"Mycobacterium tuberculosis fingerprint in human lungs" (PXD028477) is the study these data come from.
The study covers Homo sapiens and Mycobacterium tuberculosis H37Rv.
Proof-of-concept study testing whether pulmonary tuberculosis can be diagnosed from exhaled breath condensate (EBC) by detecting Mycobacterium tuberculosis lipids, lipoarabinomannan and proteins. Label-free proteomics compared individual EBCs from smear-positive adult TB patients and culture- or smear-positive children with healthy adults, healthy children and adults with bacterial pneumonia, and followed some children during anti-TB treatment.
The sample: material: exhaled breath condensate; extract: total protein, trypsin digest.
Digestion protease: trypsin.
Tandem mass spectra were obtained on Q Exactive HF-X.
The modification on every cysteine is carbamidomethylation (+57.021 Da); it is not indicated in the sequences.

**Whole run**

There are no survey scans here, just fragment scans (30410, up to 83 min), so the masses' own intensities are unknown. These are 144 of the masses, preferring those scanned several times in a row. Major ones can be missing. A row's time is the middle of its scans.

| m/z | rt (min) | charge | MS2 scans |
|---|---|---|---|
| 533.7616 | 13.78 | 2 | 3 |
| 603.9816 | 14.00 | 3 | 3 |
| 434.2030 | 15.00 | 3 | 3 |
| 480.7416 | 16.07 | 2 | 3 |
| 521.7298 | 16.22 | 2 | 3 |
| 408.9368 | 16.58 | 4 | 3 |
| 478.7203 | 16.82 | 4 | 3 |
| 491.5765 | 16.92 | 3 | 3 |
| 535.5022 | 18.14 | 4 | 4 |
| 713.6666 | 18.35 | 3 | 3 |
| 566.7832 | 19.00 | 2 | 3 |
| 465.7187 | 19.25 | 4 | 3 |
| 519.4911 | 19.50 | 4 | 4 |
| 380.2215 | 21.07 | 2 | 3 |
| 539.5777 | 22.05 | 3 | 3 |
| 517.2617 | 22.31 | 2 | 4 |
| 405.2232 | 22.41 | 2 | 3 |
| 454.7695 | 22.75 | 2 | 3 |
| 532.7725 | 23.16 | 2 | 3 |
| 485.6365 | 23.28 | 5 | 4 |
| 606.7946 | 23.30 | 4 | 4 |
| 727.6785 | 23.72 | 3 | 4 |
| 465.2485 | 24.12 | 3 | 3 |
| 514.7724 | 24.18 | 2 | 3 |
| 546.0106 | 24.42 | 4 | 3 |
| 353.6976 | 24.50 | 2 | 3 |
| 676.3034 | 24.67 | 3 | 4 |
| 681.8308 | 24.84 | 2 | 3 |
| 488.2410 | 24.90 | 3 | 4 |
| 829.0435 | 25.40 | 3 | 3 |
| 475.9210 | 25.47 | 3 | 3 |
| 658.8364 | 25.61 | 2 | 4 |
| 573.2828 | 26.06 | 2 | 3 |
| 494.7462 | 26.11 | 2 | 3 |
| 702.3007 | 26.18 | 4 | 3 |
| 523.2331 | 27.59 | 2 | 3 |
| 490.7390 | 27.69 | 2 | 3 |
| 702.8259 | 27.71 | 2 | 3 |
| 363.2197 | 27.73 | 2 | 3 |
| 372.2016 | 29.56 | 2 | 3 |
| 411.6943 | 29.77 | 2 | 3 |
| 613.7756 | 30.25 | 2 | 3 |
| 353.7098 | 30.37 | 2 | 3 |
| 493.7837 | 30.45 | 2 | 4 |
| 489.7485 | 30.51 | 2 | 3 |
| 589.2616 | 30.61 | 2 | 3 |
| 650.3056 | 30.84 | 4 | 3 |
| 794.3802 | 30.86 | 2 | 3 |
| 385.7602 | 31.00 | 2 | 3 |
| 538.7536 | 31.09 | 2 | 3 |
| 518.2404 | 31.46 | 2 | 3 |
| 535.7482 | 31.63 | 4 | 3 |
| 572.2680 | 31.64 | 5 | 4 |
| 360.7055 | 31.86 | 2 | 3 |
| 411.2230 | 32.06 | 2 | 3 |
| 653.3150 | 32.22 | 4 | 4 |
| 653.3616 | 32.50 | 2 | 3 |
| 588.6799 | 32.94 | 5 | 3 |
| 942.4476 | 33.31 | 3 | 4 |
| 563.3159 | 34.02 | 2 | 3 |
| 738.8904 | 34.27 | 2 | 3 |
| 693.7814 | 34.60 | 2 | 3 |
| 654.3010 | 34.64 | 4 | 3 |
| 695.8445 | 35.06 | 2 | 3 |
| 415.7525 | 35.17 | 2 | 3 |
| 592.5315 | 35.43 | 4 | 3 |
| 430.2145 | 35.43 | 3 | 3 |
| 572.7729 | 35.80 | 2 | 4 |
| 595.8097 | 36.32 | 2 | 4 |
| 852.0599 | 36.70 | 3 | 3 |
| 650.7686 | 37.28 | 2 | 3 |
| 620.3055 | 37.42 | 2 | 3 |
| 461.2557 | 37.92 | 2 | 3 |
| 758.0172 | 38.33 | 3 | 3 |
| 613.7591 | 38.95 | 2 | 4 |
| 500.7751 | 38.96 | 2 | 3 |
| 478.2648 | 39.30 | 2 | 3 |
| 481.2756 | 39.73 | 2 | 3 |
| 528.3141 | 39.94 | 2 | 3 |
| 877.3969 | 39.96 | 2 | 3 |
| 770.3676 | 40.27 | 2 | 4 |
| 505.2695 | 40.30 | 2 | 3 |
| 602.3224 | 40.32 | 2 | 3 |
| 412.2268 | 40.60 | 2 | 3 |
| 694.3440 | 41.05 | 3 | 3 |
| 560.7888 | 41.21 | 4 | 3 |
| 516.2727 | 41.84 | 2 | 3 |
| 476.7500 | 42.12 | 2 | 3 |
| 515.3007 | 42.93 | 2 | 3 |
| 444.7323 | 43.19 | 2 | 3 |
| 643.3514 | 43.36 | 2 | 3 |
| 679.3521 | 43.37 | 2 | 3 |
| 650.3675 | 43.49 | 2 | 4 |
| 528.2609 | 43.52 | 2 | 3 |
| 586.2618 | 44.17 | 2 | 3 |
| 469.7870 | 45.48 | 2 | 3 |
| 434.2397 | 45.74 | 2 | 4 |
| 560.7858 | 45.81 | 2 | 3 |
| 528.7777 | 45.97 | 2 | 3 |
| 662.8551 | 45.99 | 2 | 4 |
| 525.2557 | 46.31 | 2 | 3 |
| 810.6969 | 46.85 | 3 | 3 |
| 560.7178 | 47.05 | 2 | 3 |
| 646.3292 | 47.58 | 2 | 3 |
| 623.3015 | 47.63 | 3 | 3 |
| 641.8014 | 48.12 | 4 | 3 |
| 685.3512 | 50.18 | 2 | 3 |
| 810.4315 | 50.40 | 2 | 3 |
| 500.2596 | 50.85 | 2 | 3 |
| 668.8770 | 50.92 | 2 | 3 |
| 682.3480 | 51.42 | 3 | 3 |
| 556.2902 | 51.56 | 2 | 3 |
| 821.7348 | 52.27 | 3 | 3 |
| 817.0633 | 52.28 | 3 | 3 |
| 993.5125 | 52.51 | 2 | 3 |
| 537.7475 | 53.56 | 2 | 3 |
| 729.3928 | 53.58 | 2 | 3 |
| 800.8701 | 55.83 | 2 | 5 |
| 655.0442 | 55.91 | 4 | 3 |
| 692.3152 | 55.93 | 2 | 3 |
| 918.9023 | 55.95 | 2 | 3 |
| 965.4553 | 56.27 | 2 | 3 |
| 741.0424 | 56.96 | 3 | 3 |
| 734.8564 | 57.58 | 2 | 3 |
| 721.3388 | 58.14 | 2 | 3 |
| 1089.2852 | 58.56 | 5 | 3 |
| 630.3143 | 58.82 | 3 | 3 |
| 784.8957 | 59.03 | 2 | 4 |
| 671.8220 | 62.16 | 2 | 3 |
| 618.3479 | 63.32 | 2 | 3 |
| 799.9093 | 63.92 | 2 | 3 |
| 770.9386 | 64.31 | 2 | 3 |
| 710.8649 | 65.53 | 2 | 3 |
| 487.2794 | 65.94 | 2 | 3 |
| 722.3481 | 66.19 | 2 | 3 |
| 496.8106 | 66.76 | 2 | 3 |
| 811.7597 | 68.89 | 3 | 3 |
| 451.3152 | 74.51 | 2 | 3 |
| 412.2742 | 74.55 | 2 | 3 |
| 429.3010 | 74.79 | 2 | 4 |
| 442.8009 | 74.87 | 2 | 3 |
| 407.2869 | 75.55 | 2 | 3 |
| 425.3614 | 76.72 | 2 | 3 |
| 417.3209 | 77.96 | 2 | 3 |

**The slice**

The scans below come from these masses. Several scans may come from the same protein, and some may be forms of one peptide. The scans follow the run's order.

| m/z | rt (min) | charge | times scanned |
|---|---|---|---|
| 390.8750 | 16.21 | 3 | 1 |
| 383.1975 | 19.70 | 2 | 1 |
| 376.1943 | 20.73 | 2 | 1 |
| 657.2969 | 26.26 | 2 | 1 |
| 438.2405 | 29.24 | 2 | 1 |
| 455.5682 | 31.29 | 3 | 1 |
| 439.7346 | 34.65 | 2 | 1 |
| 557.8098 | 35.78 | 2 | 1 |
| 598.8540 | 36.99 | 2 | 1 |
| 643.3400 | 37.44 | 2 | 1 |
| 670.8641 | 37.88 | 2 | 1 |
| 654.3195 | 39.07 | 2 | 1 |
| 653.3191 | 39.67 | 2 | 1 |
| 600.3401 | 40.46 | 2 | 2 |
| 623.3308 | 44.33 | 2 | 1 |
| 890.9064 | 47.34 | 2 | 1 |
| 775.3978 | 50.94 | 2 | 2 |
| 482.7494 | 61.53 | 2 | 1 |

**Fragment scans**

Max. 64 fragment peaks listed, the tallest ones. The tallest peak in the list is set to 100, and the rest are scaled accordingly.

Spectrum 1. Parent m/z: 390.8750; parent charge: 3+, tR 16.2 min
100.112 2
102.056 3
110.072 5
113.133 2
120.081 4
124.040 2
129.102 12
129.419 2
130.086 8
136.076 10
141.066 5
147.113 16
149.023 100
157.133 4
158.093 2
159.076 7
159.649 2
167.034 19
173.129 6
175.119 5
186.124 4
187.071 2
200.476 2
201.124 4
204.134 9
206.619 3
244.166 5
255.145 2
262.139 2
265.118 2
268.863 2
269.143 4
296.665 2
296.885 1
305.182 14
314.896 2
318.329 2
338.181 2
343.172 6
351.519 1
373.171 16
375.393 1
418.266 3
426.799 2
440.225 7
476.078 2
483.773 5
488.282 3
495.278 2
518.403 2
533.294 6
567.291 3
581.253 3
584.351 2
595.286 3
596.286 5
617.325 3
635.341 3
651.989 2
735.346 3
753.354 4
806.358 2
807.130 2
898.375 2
Peaks accounted for: imm. E 102.056, y_1-H2O 129.102, y_1-NH3 130.086, y_1 147.113, a_2 159.076, y_2-H2O 186.124, b_2 187.071, y_4-NH3++ 201.124, y_2 204.134, b_5++ 269.143, y_3 305.182, b_3 343.172, y_4 418.266, b_4 440.225, y_9-H2O++ 483.773, y_5 533.294, b_7-H2O 735.346, b_7 753.354
Putative peptide: GERPPTDITGK
Chance of being right: 99%
Protein: Uncharacterized protein Rv2030c (Rv2030c, P9WLM1)

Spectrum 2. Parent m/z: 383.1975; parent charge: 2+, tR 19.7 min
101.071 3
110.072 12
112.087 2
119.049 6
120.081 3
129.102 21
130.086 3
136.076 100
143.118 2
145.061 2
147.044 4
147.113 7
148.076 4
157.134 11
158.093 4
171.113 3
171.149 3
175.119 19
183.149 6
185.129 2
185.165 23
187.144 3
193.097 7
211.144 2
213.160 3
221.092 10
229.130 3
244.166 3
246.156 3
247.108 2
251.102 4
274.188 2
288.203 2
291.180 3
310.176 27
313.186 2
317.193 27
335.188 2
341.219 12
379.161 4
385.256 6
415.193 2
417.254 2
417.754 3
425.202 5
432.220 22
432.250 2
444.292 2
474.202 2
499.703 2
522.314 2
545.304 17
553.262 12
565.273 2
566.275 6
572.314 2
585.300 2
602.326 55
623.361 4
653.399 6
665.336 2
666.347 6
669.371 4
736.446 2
Peaks accounted for: imm. R-NH3 112.087, imm. Y 136.076, int(GL-CO) 143.118, y_1-NH3 158.093, int(GL) 171.113, y_1 175.119, a_2 193.097, b_2 221.092, y_2-NH3 229.130, y_2 246.156, y_3 317.193, y_4-NH3 415.193, y_4 432.220, y_5 545.304, y_6-NH3 585.300, y_6 602.326
Putative peptide: YGLDAAR
Chance of being right: 99%
Protein: DoxX family protein (Rv3005c, I6YAV3)
Likely interfering peptide: ALKPITHPLR/3 at m/z 382.58, with b_2 185.129, y_2 288.203, y_3 385.256, y_4 522.314, y_5 623.361, y_6 736.446

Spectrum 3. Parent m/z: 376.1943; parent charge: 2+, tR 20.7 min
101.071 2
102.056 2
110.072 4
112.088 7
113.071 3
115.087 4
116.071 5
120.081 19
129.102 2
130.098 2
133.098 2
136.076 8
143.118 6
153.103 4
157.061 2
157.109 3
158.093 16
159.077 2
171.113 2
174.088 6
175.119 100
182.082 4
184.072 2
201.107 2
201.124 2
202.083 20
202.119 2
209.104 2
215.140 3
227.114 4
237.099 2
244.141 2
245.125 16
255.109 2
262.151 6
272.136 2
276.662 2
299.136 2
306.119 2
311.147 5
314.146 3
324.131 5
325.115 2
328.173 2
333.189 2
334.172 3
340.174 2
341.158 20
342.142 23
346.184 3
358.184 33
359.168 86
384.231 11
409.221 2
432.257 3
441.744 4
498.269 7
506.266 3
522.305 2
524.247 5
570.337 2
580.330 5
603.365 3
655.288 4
Peaks accounted for: -
Putative peptide: no peptide assigned

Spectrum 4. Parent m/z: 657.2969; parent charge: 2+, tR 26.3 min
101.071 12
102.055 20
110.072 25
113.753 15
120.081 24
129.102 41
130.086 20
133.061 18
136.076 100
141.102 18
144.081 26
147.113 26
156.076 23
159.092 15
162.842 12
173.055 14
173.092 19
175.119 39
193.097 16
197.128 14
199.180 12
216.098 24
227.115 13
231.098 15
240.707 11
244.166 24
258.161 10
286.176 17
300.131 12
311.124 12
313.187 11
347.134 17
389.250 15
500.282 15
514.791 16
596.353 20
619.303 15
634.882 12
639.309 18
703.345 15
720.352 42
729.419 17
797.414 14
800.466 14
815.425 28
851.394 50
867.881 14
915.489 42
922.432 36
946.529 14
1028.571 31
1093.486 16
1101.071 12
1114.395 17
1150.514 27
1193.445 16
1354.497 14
Peaks accounted for: imm. Y 136.076, y_1 175.119, a_2 193.097, int(GGNA) 300.131, y_3 389.250, y_5 619.303, y_6 720.352, y_7 851.394, y_8 922.432, y_10 1093.486, y_11 1150.514
Putative peptide: YGGNAMTDDTLR
Chance of being right: 90%
Protein: Acetylglutamate kinase (argB, P9WQ01)

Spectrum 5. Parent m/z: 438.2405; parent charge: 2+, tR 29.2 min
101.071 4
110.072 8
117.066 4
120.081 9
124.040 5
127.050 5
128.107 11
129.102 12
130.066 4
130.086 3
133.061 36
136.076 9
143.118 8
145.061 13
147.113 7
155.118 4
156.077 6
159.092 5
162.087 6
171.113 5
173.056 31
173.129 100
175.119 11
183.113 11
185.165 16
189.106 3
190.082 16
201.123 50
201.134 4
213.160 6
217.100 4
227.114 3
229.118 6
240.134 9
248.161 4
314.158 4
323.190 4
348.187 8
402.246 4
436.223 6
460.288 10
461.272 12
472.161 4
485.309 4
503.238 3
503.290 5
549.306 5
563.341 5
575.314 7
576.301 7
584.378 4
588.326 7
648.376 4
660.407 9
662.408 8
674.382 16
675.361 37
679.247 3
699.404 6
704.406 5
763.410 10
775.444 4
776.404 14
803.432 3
Peaks accounted for: imm. W 159.092, a_2 173.129, y_1 175.119, b_2-H2O 183.113, b_2 201.123, y_3 402.246, y_4 588.326, y_5 675.361, y_6 776.404
Putative peptide: VTSWNLR
Chance of being right: 98%
Protein: Uncharacterized protein Rv2030c (Rv2030c, P9WLM1)

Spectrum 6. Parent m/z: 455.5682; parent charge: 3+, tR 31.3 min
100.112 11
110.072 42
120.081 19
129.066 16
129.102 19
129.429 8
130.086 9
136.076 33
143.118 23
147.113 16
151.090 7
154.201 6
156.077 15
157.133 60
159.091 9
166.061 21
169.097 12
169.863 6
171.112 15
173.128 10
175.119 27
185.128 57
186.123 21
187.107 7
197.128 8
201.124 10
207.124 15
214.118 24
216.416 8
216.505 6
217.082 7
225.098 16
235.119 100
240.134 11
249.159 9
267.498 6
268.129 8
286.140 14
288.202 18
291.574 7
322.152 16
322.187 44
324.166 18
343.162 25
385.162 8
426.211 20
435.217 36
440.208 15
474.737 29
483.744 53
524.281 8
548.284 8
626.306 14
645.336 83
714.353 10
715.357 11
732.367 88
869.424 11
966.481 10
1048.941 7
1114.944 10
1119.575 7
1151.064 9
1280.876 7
Peaks accounted for: imm. H 110.072, imm. F 120.081, int(AV-CO) 143.118, a_2 157.133, int(AV) 171.112, y_1 175.119, b_2 185.128, int(PH-CO) 207.124, int(HS) 225.098, int(PH) 235.119, int(AVD) 286.140, int(PHS) 322.152, y_2 322.187, y_7-H2O++ 426.211, y_7++ 435.217, y_8-H2O++ 474.737, y_8++ 483.744, y_4 548.284, y_11++ 626.306, y_5 645.336, y_6-H2O 714.353, y_6 732.367, y_7 869.424, y_8 966.481
Putative peptide: LAVDPHSPPEFR
Chance of being right: 99%
Protein: Probable zinc metalloprotease Zmp1 (zmp1, I6X8R2)

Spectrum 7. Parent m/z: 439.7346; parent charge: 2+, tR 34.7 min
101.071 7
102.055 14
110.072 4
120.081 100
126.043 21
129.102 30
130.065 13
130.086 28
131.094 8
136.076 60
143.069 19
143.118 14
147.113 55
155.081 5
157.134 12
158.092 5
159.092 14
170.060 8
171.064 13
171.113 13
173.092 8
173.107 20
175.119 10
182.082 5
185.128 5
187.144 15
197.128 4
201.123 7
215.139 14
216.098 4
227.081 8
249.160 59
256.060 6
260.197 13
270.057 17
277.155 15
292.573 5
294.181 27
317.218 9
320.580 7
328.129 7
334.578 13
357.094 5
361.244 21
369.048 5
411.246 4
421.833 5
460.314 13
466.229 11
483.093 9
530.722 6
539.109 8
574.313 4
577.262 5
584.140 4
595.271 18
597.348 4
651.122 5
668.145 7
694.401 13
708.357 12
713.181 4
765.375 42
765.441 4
Peaks accounted for: imm. E 102.055, imm. F 120.081, y_1-H2O 129.102, y_1-NH3 130.086, a_2 143.118, y_1 147.113, b_2 171.113, y_2-NH3 277.155, y_2 294.181, y_4 466.229, y_5-H2O 577.262, y_5 595.271, y_6 708.357, y_7 765.375
Putative peptide: LGIEGDFK
Chance of being right: 99%
Protein: Acetylglutamate kinase (argB, P9WQ01)
Likely interfering peptide: ALELQAPSVVHR/3 at m/z 440.59, with y_1 175.119, b_2 185.128, y_3 411.246, y_5 597.348, y_6 694.401, y_7 765.441

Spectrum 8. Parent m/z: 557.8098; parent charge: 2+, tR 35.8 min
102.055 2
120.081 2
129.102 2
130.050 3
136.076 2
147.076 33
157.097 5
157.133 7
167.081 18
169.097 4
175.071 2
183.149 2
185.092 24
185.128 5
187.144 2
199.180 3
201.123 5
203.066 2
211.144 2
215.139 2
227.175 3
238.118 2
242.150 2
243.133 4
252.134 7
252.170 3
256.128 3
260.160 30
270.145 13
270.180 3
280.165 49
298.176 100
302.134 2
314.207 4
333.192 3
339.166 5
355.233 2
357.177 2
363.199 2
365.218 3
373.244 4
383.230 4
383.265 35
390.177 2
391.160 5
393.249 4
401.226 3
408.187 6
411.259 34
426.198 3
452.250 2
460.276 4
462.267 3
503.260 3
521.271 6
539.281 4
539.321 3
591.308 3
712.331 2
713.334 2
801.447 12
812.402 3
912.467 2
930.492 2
Peaks accounted for: imm. E 102.055, a_2 157.133, b_2 185.128, y_3 363.199, y_7++ 401.226, y_4 462.267, y_5 591.308, y_7 801.447, y_8-H2O 912.467, y_8 930.492
Putative peptide: ALEPLEVTSR
Chance of being right: 90%
Protein: Uncharacterized protein Rv2030c (Rv2030c, P9WLM1)

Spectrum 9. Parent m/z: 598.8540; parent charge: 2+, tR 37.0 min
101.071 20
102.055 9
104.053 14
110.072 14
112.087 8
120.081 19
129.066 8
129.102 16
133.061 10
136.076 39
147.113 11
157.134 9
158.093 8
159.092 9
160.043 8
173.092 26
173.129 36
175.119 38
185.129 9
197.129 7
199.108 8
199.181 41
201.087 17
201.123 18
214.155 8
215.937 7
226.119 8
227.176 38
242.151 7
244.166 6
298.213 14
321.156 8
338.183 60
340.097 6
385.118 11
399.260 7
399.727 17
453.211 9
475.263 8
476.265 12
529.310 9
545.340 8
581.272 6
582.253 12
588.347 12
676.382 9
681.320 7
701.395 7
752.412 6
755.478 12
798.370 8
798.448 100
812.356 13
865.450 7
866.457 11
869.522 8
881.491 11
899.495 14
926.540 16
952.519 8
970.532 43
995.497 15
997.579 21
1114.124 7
Peaks accounted for: imm. R-NH3 112.087, y_1-NH3 158.093, y_1 175.119, a_2 199.181, int(AGP) 226.119, b_2 227.176, b_3 298.213, b_4 399.260, y_8++ 399.727, y_5 529.310, y_7 701.395, y_8 798.448, y_9-H2O 881.491, y_9 899.495, y_10-H2O 952.519, y_10 970.532
Putative peptide: LLATPTAGPSLR
Chance of being right: 99%
Protein: Uncharacterized protein Rv2030c (Rv2030c, P9WLM1)

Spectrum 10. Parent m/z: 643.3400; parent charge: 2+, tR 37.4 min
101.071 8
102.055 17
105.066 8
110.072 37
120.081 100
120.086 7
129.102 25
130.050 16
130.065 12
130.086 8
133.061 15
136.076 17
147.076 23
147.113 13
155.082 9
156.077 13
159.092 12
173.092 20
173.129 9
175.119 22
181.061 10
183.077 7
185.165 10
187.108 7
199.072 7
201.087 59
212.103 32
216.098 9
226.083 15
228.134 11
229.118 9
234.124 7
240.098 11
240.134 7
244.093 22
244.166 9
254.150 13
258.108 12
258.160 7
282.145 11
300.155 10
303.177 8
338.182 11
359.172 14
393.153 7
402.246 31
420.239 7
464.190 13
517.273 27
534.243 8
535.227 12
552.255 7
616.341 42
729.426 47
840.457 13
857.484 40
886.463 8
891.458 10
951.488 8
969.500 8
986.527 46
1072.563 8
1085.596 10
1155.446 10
Peaks accounted for: imm. Q 101.071, a_1 102.055, a_2 173.092, y_1 175.119, b_2-H2O 183.077, b_2 201.087, b_3-H2O 282.145, b_3 300.155, y_2 303.177, y_3 402.246, y_7-H2O++ 420.239, y_4 517.273, y_5 616.341, y_6 729.426, y_7-NH3 840.457, y_7 857.484, y_8-NH3 969.500, y_8 986.527, y_9 1085.596
Putative peptide: EAVEQLVDVQR
Chance of being right: 99%
Protein: Uncharacterized protein Rv2030c (Rv2030c, P9WLM1)

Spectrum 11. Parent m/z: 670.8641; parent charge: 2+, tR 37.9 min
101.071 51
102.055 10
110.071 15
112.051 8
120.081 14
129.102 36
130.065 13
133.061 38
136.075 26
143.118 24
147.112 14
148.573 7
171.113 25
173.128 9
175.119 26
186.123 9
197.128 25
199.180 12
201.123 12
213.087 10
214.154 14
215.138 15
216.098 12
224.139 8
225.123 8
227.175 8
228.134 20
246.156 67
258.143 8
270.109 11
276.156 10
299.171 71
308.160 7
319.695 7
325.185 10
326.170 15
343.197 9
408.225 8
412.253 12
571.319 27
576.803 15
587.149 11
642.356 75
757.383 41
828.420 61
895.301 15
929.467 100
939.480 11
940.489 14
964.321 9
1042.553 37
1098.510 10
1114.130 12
Peaks accounted for: imm. Q 101.071, a_2 143.118, b_2 171.113, y_1 175.119, int(LT-H2O) 197.128, int(LT) 215.138, int(VQ) 228.134, y_2 246.156, b_3 299.171, int(QLT-H2O) 325.185, int(PLD) 326.170, int(QLT) 343.197, b_4 412.253, y_5 571.319, y_11-H2O++ 576.803, y_6 642.356, y_7 757.383, y_8 828.420, y_9 929.467, y_10 1042.553
Putative peptide: AVQLTADAPLDAR
Chance of being right: 99%
Protein: Putative isochorismate synthase MenF (menF, P9WFW9)

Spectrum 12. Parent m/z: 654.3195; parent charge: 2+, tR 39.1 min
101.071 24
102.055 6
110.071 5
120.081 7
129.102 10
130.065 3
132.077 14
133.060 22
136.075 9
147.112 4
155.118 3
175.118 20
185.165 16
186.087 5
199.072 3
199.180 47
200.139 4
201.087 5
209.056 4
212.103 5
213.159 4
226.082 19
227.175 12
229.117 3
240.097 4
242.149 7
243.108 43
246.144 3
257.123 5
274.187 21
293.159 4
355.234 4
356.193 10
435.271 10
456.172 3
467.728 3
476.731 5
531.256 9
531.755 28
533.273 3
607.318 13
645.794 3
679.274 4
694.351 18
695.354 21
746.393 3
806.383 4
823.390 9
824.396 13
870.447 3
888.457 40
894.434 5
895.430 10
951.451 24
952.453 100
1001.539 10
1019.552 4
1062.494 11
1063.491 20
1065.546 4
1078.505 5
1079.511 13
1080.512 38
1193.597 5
Peaks accounted for: imm. Q 101.071, imm. F 120.081, y_1 175.118, b_2-NH3 226.082, b_2 243.108, y_2 274.187, b_3 356.193, y_8-H2O++ 467.728, y_8++ 476.731, y_9++ 533.273, y_5 607.318, int(PTM[Oxidation]FAD) 679.274, y_8-CH4SO 888.457, y_8 952.453, y_9-CH4SO 1001.539, y_9 1065.546, y_10 1193.597
Putative peptide: NQLPTM[Oxidation]FADVR
Chance of being right: 45%
Also possible: none of these 55%
Protein: Trigger factor (tig, P9WG55), if the peptide is right
Likely interfering peptide: IIQGAESGDFLR/2 at m/z 653.35, with b_2 227.175, b_3 355.234, y_3 435.271, y_6 694.351, y_7 823.390, y_8 894.434, y_9 951.451, y_10 1079.511

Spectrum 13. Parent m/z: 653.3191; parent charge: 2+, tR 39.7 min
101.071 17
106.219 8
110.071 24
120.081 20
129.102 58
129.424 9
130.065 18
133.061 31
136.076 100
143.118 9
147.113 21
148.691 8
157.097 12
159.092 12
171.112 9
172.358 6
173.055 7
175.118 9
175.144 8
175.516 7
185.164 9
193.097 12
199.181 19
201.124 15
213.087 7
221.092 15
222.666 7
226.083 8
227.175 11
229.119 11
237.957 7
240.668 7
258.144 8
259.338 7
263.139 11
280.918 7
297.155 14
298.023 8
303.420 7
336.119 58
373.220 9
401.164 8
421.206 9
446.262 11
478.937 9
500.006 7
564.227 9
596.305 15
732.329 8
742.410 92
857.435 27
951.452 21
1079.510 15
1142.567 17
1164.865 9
Peaks accounted for: imm. Q 101.071, y_1-H2O 129.102, imm. Y 136.076, y_1 147.113, int(GD) 173.055, a_2 193.097, int(DL-CO) 201.124, int(DP) 213.087, b_2 221.092, int(DL) 229.119, int(PAQ) 297.155, b_3 336.119, int(GDLD) 401.164, y_4 446.262, b_5 564.227, int(PAQLAD) 596.305, y_7 742.410, y_8 857.435, y_11 1142.567
Putative peptide: YGDLDPAQLADK
Chance of being right: 99%
Protein: Probable glutamine synthetase GlnA3 (Glutamine synthase) (GS-I) (glnA3, O07752)

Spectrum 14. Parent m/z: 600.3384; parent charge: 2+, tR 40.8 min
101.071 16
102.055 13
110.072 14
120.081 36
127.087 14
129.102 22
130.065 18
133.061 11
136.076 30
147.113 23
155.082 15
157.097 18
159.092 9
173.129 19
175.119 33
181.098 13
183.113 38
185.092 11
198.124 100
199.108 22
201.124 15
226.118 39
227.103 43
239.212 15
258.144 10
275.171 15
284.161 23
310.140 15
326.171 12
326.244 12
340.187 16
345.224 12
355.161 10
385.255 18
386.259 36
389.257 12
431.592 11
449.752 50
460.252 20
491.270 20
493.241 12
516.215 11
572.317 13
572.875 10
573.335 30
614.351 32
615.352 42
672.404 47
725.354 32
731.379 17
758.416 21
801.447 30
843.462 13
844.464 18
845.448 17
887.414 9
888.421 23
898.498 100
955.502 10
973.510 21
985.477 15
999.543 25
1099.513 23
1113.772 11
Peaks accounted for: imm. E 102.055, a_2 173.129, y_1 175.119, b_2-H2O 183.113, b_2 201.124, b_3-H2O 284.161, int(PEV) 326.171, y_3 345.224, y_8++ 449.752, y_4 460.252, y_9-H2O++ 491.270, y_5 573.335, y_6 672.404, y_7 801.447, y_8 898.498, y_9 999.543
Putative peptide: VTTPEVLDVAR
Chance of being right: 99%
Protein: Acetylglutamate kinase (argB, P9WQ01)

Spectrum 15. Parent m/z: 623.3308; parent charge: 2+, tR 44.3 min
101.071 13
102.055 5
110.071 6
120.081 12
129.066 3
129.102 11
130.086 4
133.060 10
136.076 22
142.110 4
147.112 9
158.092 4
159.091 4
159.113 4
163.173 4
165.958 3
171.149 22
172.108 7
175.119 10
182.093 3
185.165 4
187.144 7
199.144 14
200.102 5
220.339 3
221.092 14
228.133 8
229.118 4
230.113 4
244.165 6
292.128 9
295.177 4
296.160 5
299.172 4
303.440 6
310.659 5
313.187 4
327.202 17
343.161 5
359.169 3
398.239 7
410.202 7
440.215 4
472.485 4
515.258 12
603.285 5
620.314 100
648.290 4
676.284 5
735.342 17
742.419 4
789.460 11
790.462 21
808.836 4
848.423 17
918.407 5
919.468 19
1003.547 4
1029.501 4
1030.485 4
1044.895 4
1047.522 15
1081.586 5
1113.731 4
Peaks accounted for: imm. Q 101.071, imm. F 120.081, y_1-NH3 158.092, a_2 171.149, int(QA-CO) 172.108, y_1 175.119, b_2 199.144, int(QA) 200.102, int(VQ) 228.133, int(LD) 229.118, int(VQA) 299.172, y_5++ 310.659, int(QAL) 313.187, b_3 327.202, y_3-NH3 359.169, b_4 398.239, y_9-H2O++ 515.258, y_5-NH3 603.285, y_5 620.314, y_6 735.342, y_7 848.423, y_8 919.468, y_9-H2O 1029.501, y_9-NH3 1030.485, y_9 1047.522
Putative peptide: VVQALDPFNSR
Chance of being right: 99%
Protein: Protein POF1B (POF1B, Q8WVV4, Homo sapiens)

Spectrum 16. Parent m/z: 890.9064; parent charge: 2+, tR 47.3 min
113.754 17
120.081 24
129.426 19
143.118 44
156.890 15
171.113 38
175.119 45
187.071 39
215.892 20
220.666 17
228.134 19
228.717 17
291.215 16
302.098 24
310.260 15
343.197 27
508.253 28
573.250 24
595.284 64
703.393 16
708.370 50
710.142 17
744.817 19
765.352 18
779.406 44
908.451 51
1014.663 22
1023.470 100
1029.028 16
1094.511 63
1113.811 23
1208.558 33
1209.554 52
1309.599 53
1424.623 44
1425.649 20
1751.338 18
Peaks accounted for: imm. F 120.081, a_2 143.118, b_2 171.113, y_1 175.119, int(GE) 187.071, b_3 228.134, int(GED) 302.098, y_4 508.253, b_6 573.250, y_5 595.284, y_6 708.370, y_7 779.406, y_8 908.451, y_9 1023.470, y_10 1094.511, y_11 1208.558, y_12 1309.599, y_13 1424.623
Putative peptide: GLGEDTNADEALSGFER
Chance of being right: 99%
Protein: Uncharacterized protein Rv2030c (Rv2030c, P9WLM1)

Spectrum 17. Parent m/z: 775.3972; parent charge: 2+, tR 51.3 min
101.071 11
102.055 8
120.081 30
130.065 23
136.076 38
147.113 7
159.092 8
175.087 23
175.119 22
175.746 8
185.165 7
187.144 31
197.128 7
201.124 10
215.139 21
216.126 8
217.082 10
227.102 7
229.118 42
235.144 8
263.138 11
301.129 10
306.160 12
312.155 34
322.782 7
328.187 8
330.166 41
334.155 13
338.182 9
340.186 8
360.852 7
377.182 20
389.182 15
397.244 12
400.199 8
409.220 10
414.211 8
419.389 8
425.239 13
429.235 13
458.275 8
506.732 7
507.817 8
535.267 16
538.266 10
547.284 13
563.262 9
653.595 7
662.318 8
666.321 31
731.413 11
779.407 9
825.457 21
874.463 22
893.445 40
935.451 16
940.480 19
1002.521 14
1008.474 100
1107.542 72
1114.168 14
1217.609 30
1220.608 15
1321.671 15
Peaks accounted for: imm. Q 101.071, imm. E 102.055, imm. Y 136.076, y_1 175.119, int(TL-CO) 187.144, int(TL-H2O) 197.128, a_2 201.124, int(TL) 215.139, int(DT) 217.082, b_2 229.118, b_3-H2O 312.155, int(LVD) 328.187, b_3 330.166, y_2 338.182, y_3 409.220, b_4-H2O 425.239, int(DTLV) 429.235, y_4 538.266, y_5 666.321, y_6 779.407, y_7 893.445, y_8 1008.474, y_9 1107.542, y_11 1321.671
Putative peptide: IDTLVDNLQEAYR
Chance of being right: 99%
Protein: Probable zinc metalloprotease Zmp1 (zmp1, I6X8R2)

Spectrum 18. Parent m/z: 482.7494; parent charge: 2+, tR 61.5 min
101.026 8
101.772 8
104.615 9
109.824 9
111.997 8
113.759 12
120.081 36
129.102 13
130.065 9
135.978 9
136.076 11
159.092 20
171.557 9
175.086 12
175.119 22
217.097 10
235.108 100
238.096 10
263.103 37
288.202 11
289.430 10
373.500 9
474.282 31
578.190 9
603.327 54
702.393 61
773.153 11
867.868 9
Peaks accounted for: imm. F 120.081, imm. W 159.092, y_1 175.119, a_2 235.108, b_2 263.103, y_2 288.202, y_3 474.282, y_4 603.327, y_5 702.393
Putative peptide: DFVEWLR
Chance of being right: 99%
Protein: Uncharacterized protein Rv2030c (Rv2030c, P9WLM1)

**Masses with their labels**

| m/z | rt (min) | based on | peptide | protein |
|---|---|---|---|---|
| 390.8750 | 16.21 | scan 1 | GERPPTDITGK | Rv2030c |
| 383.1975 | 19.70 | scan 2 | YGLDAAR | DoxX family protein (I6YAV3) |
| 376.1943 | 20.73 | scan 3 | unassigned | - |
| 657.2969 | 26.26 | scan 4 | YGGNAMTDDTLR | argB |
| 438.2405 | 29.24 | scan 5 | VTSWNLR | Rv2030c |
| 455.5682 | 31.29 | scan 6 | LAVDPHSPPEFR | zmp1 |
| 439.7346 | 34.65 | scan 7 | LGIEGDFK | argB |
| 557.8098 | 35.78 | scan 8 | ALEPLEVTSR | Rv2030c |
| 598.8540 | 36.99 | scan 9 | LLATPTAGPSLR | Rv2030c |
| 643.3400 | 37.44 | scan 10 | EAVEQLVDVQR | Rv2030c |
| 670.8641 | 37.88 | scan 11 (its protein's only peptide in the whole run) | AVQLTADAPLDAR | menF (rests on one peptide) |
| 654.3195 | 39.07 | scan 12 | NQLPTM[Oxidation]FADVR (only a guess) | tig, if the peptide is right |
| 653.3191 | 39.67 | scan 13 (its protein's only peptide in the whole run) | YGDLDPAQLADK | glnA3 (rests on one peptide) |
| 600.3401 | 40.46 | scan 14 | VTTPEVLDVAR | argB |
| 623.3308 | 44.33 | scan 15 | VVQALDPFNSR | POF1B |
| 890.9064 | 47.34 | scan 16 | GLGEDTNADEALSGFER | Rv2030c |
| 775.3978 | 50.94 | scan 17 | IDTLVDNLQEAYR | zmp1 |
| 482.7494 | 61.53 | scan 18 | DFVEWLR | Rv2030c |

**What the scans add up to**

- Scans 1, 5, 8, 9, 10, 16 and 18: 7 peptides of Uncharacterized protein Rv2030c (Rv2030c, P9WLM1). These scans cover residues 129-139, 221-232, 320-336, 349-355, 434-444, 486-492 and 658-667 of its 681 residues.
- Scans 4, 7 and 14: 3 peptides of Acetylglutamate kinase (argB, P9WQ01). These scans cover residues 35-46, 80-87 and 92-102 of its 294 residues.
- Scans 6 and 17: 2 peptides of Probable zinc metalloprotease Zmp1 (zmp1, I6X8R2). These scans cover residues 357-369 and 617-628 of its 663 residues.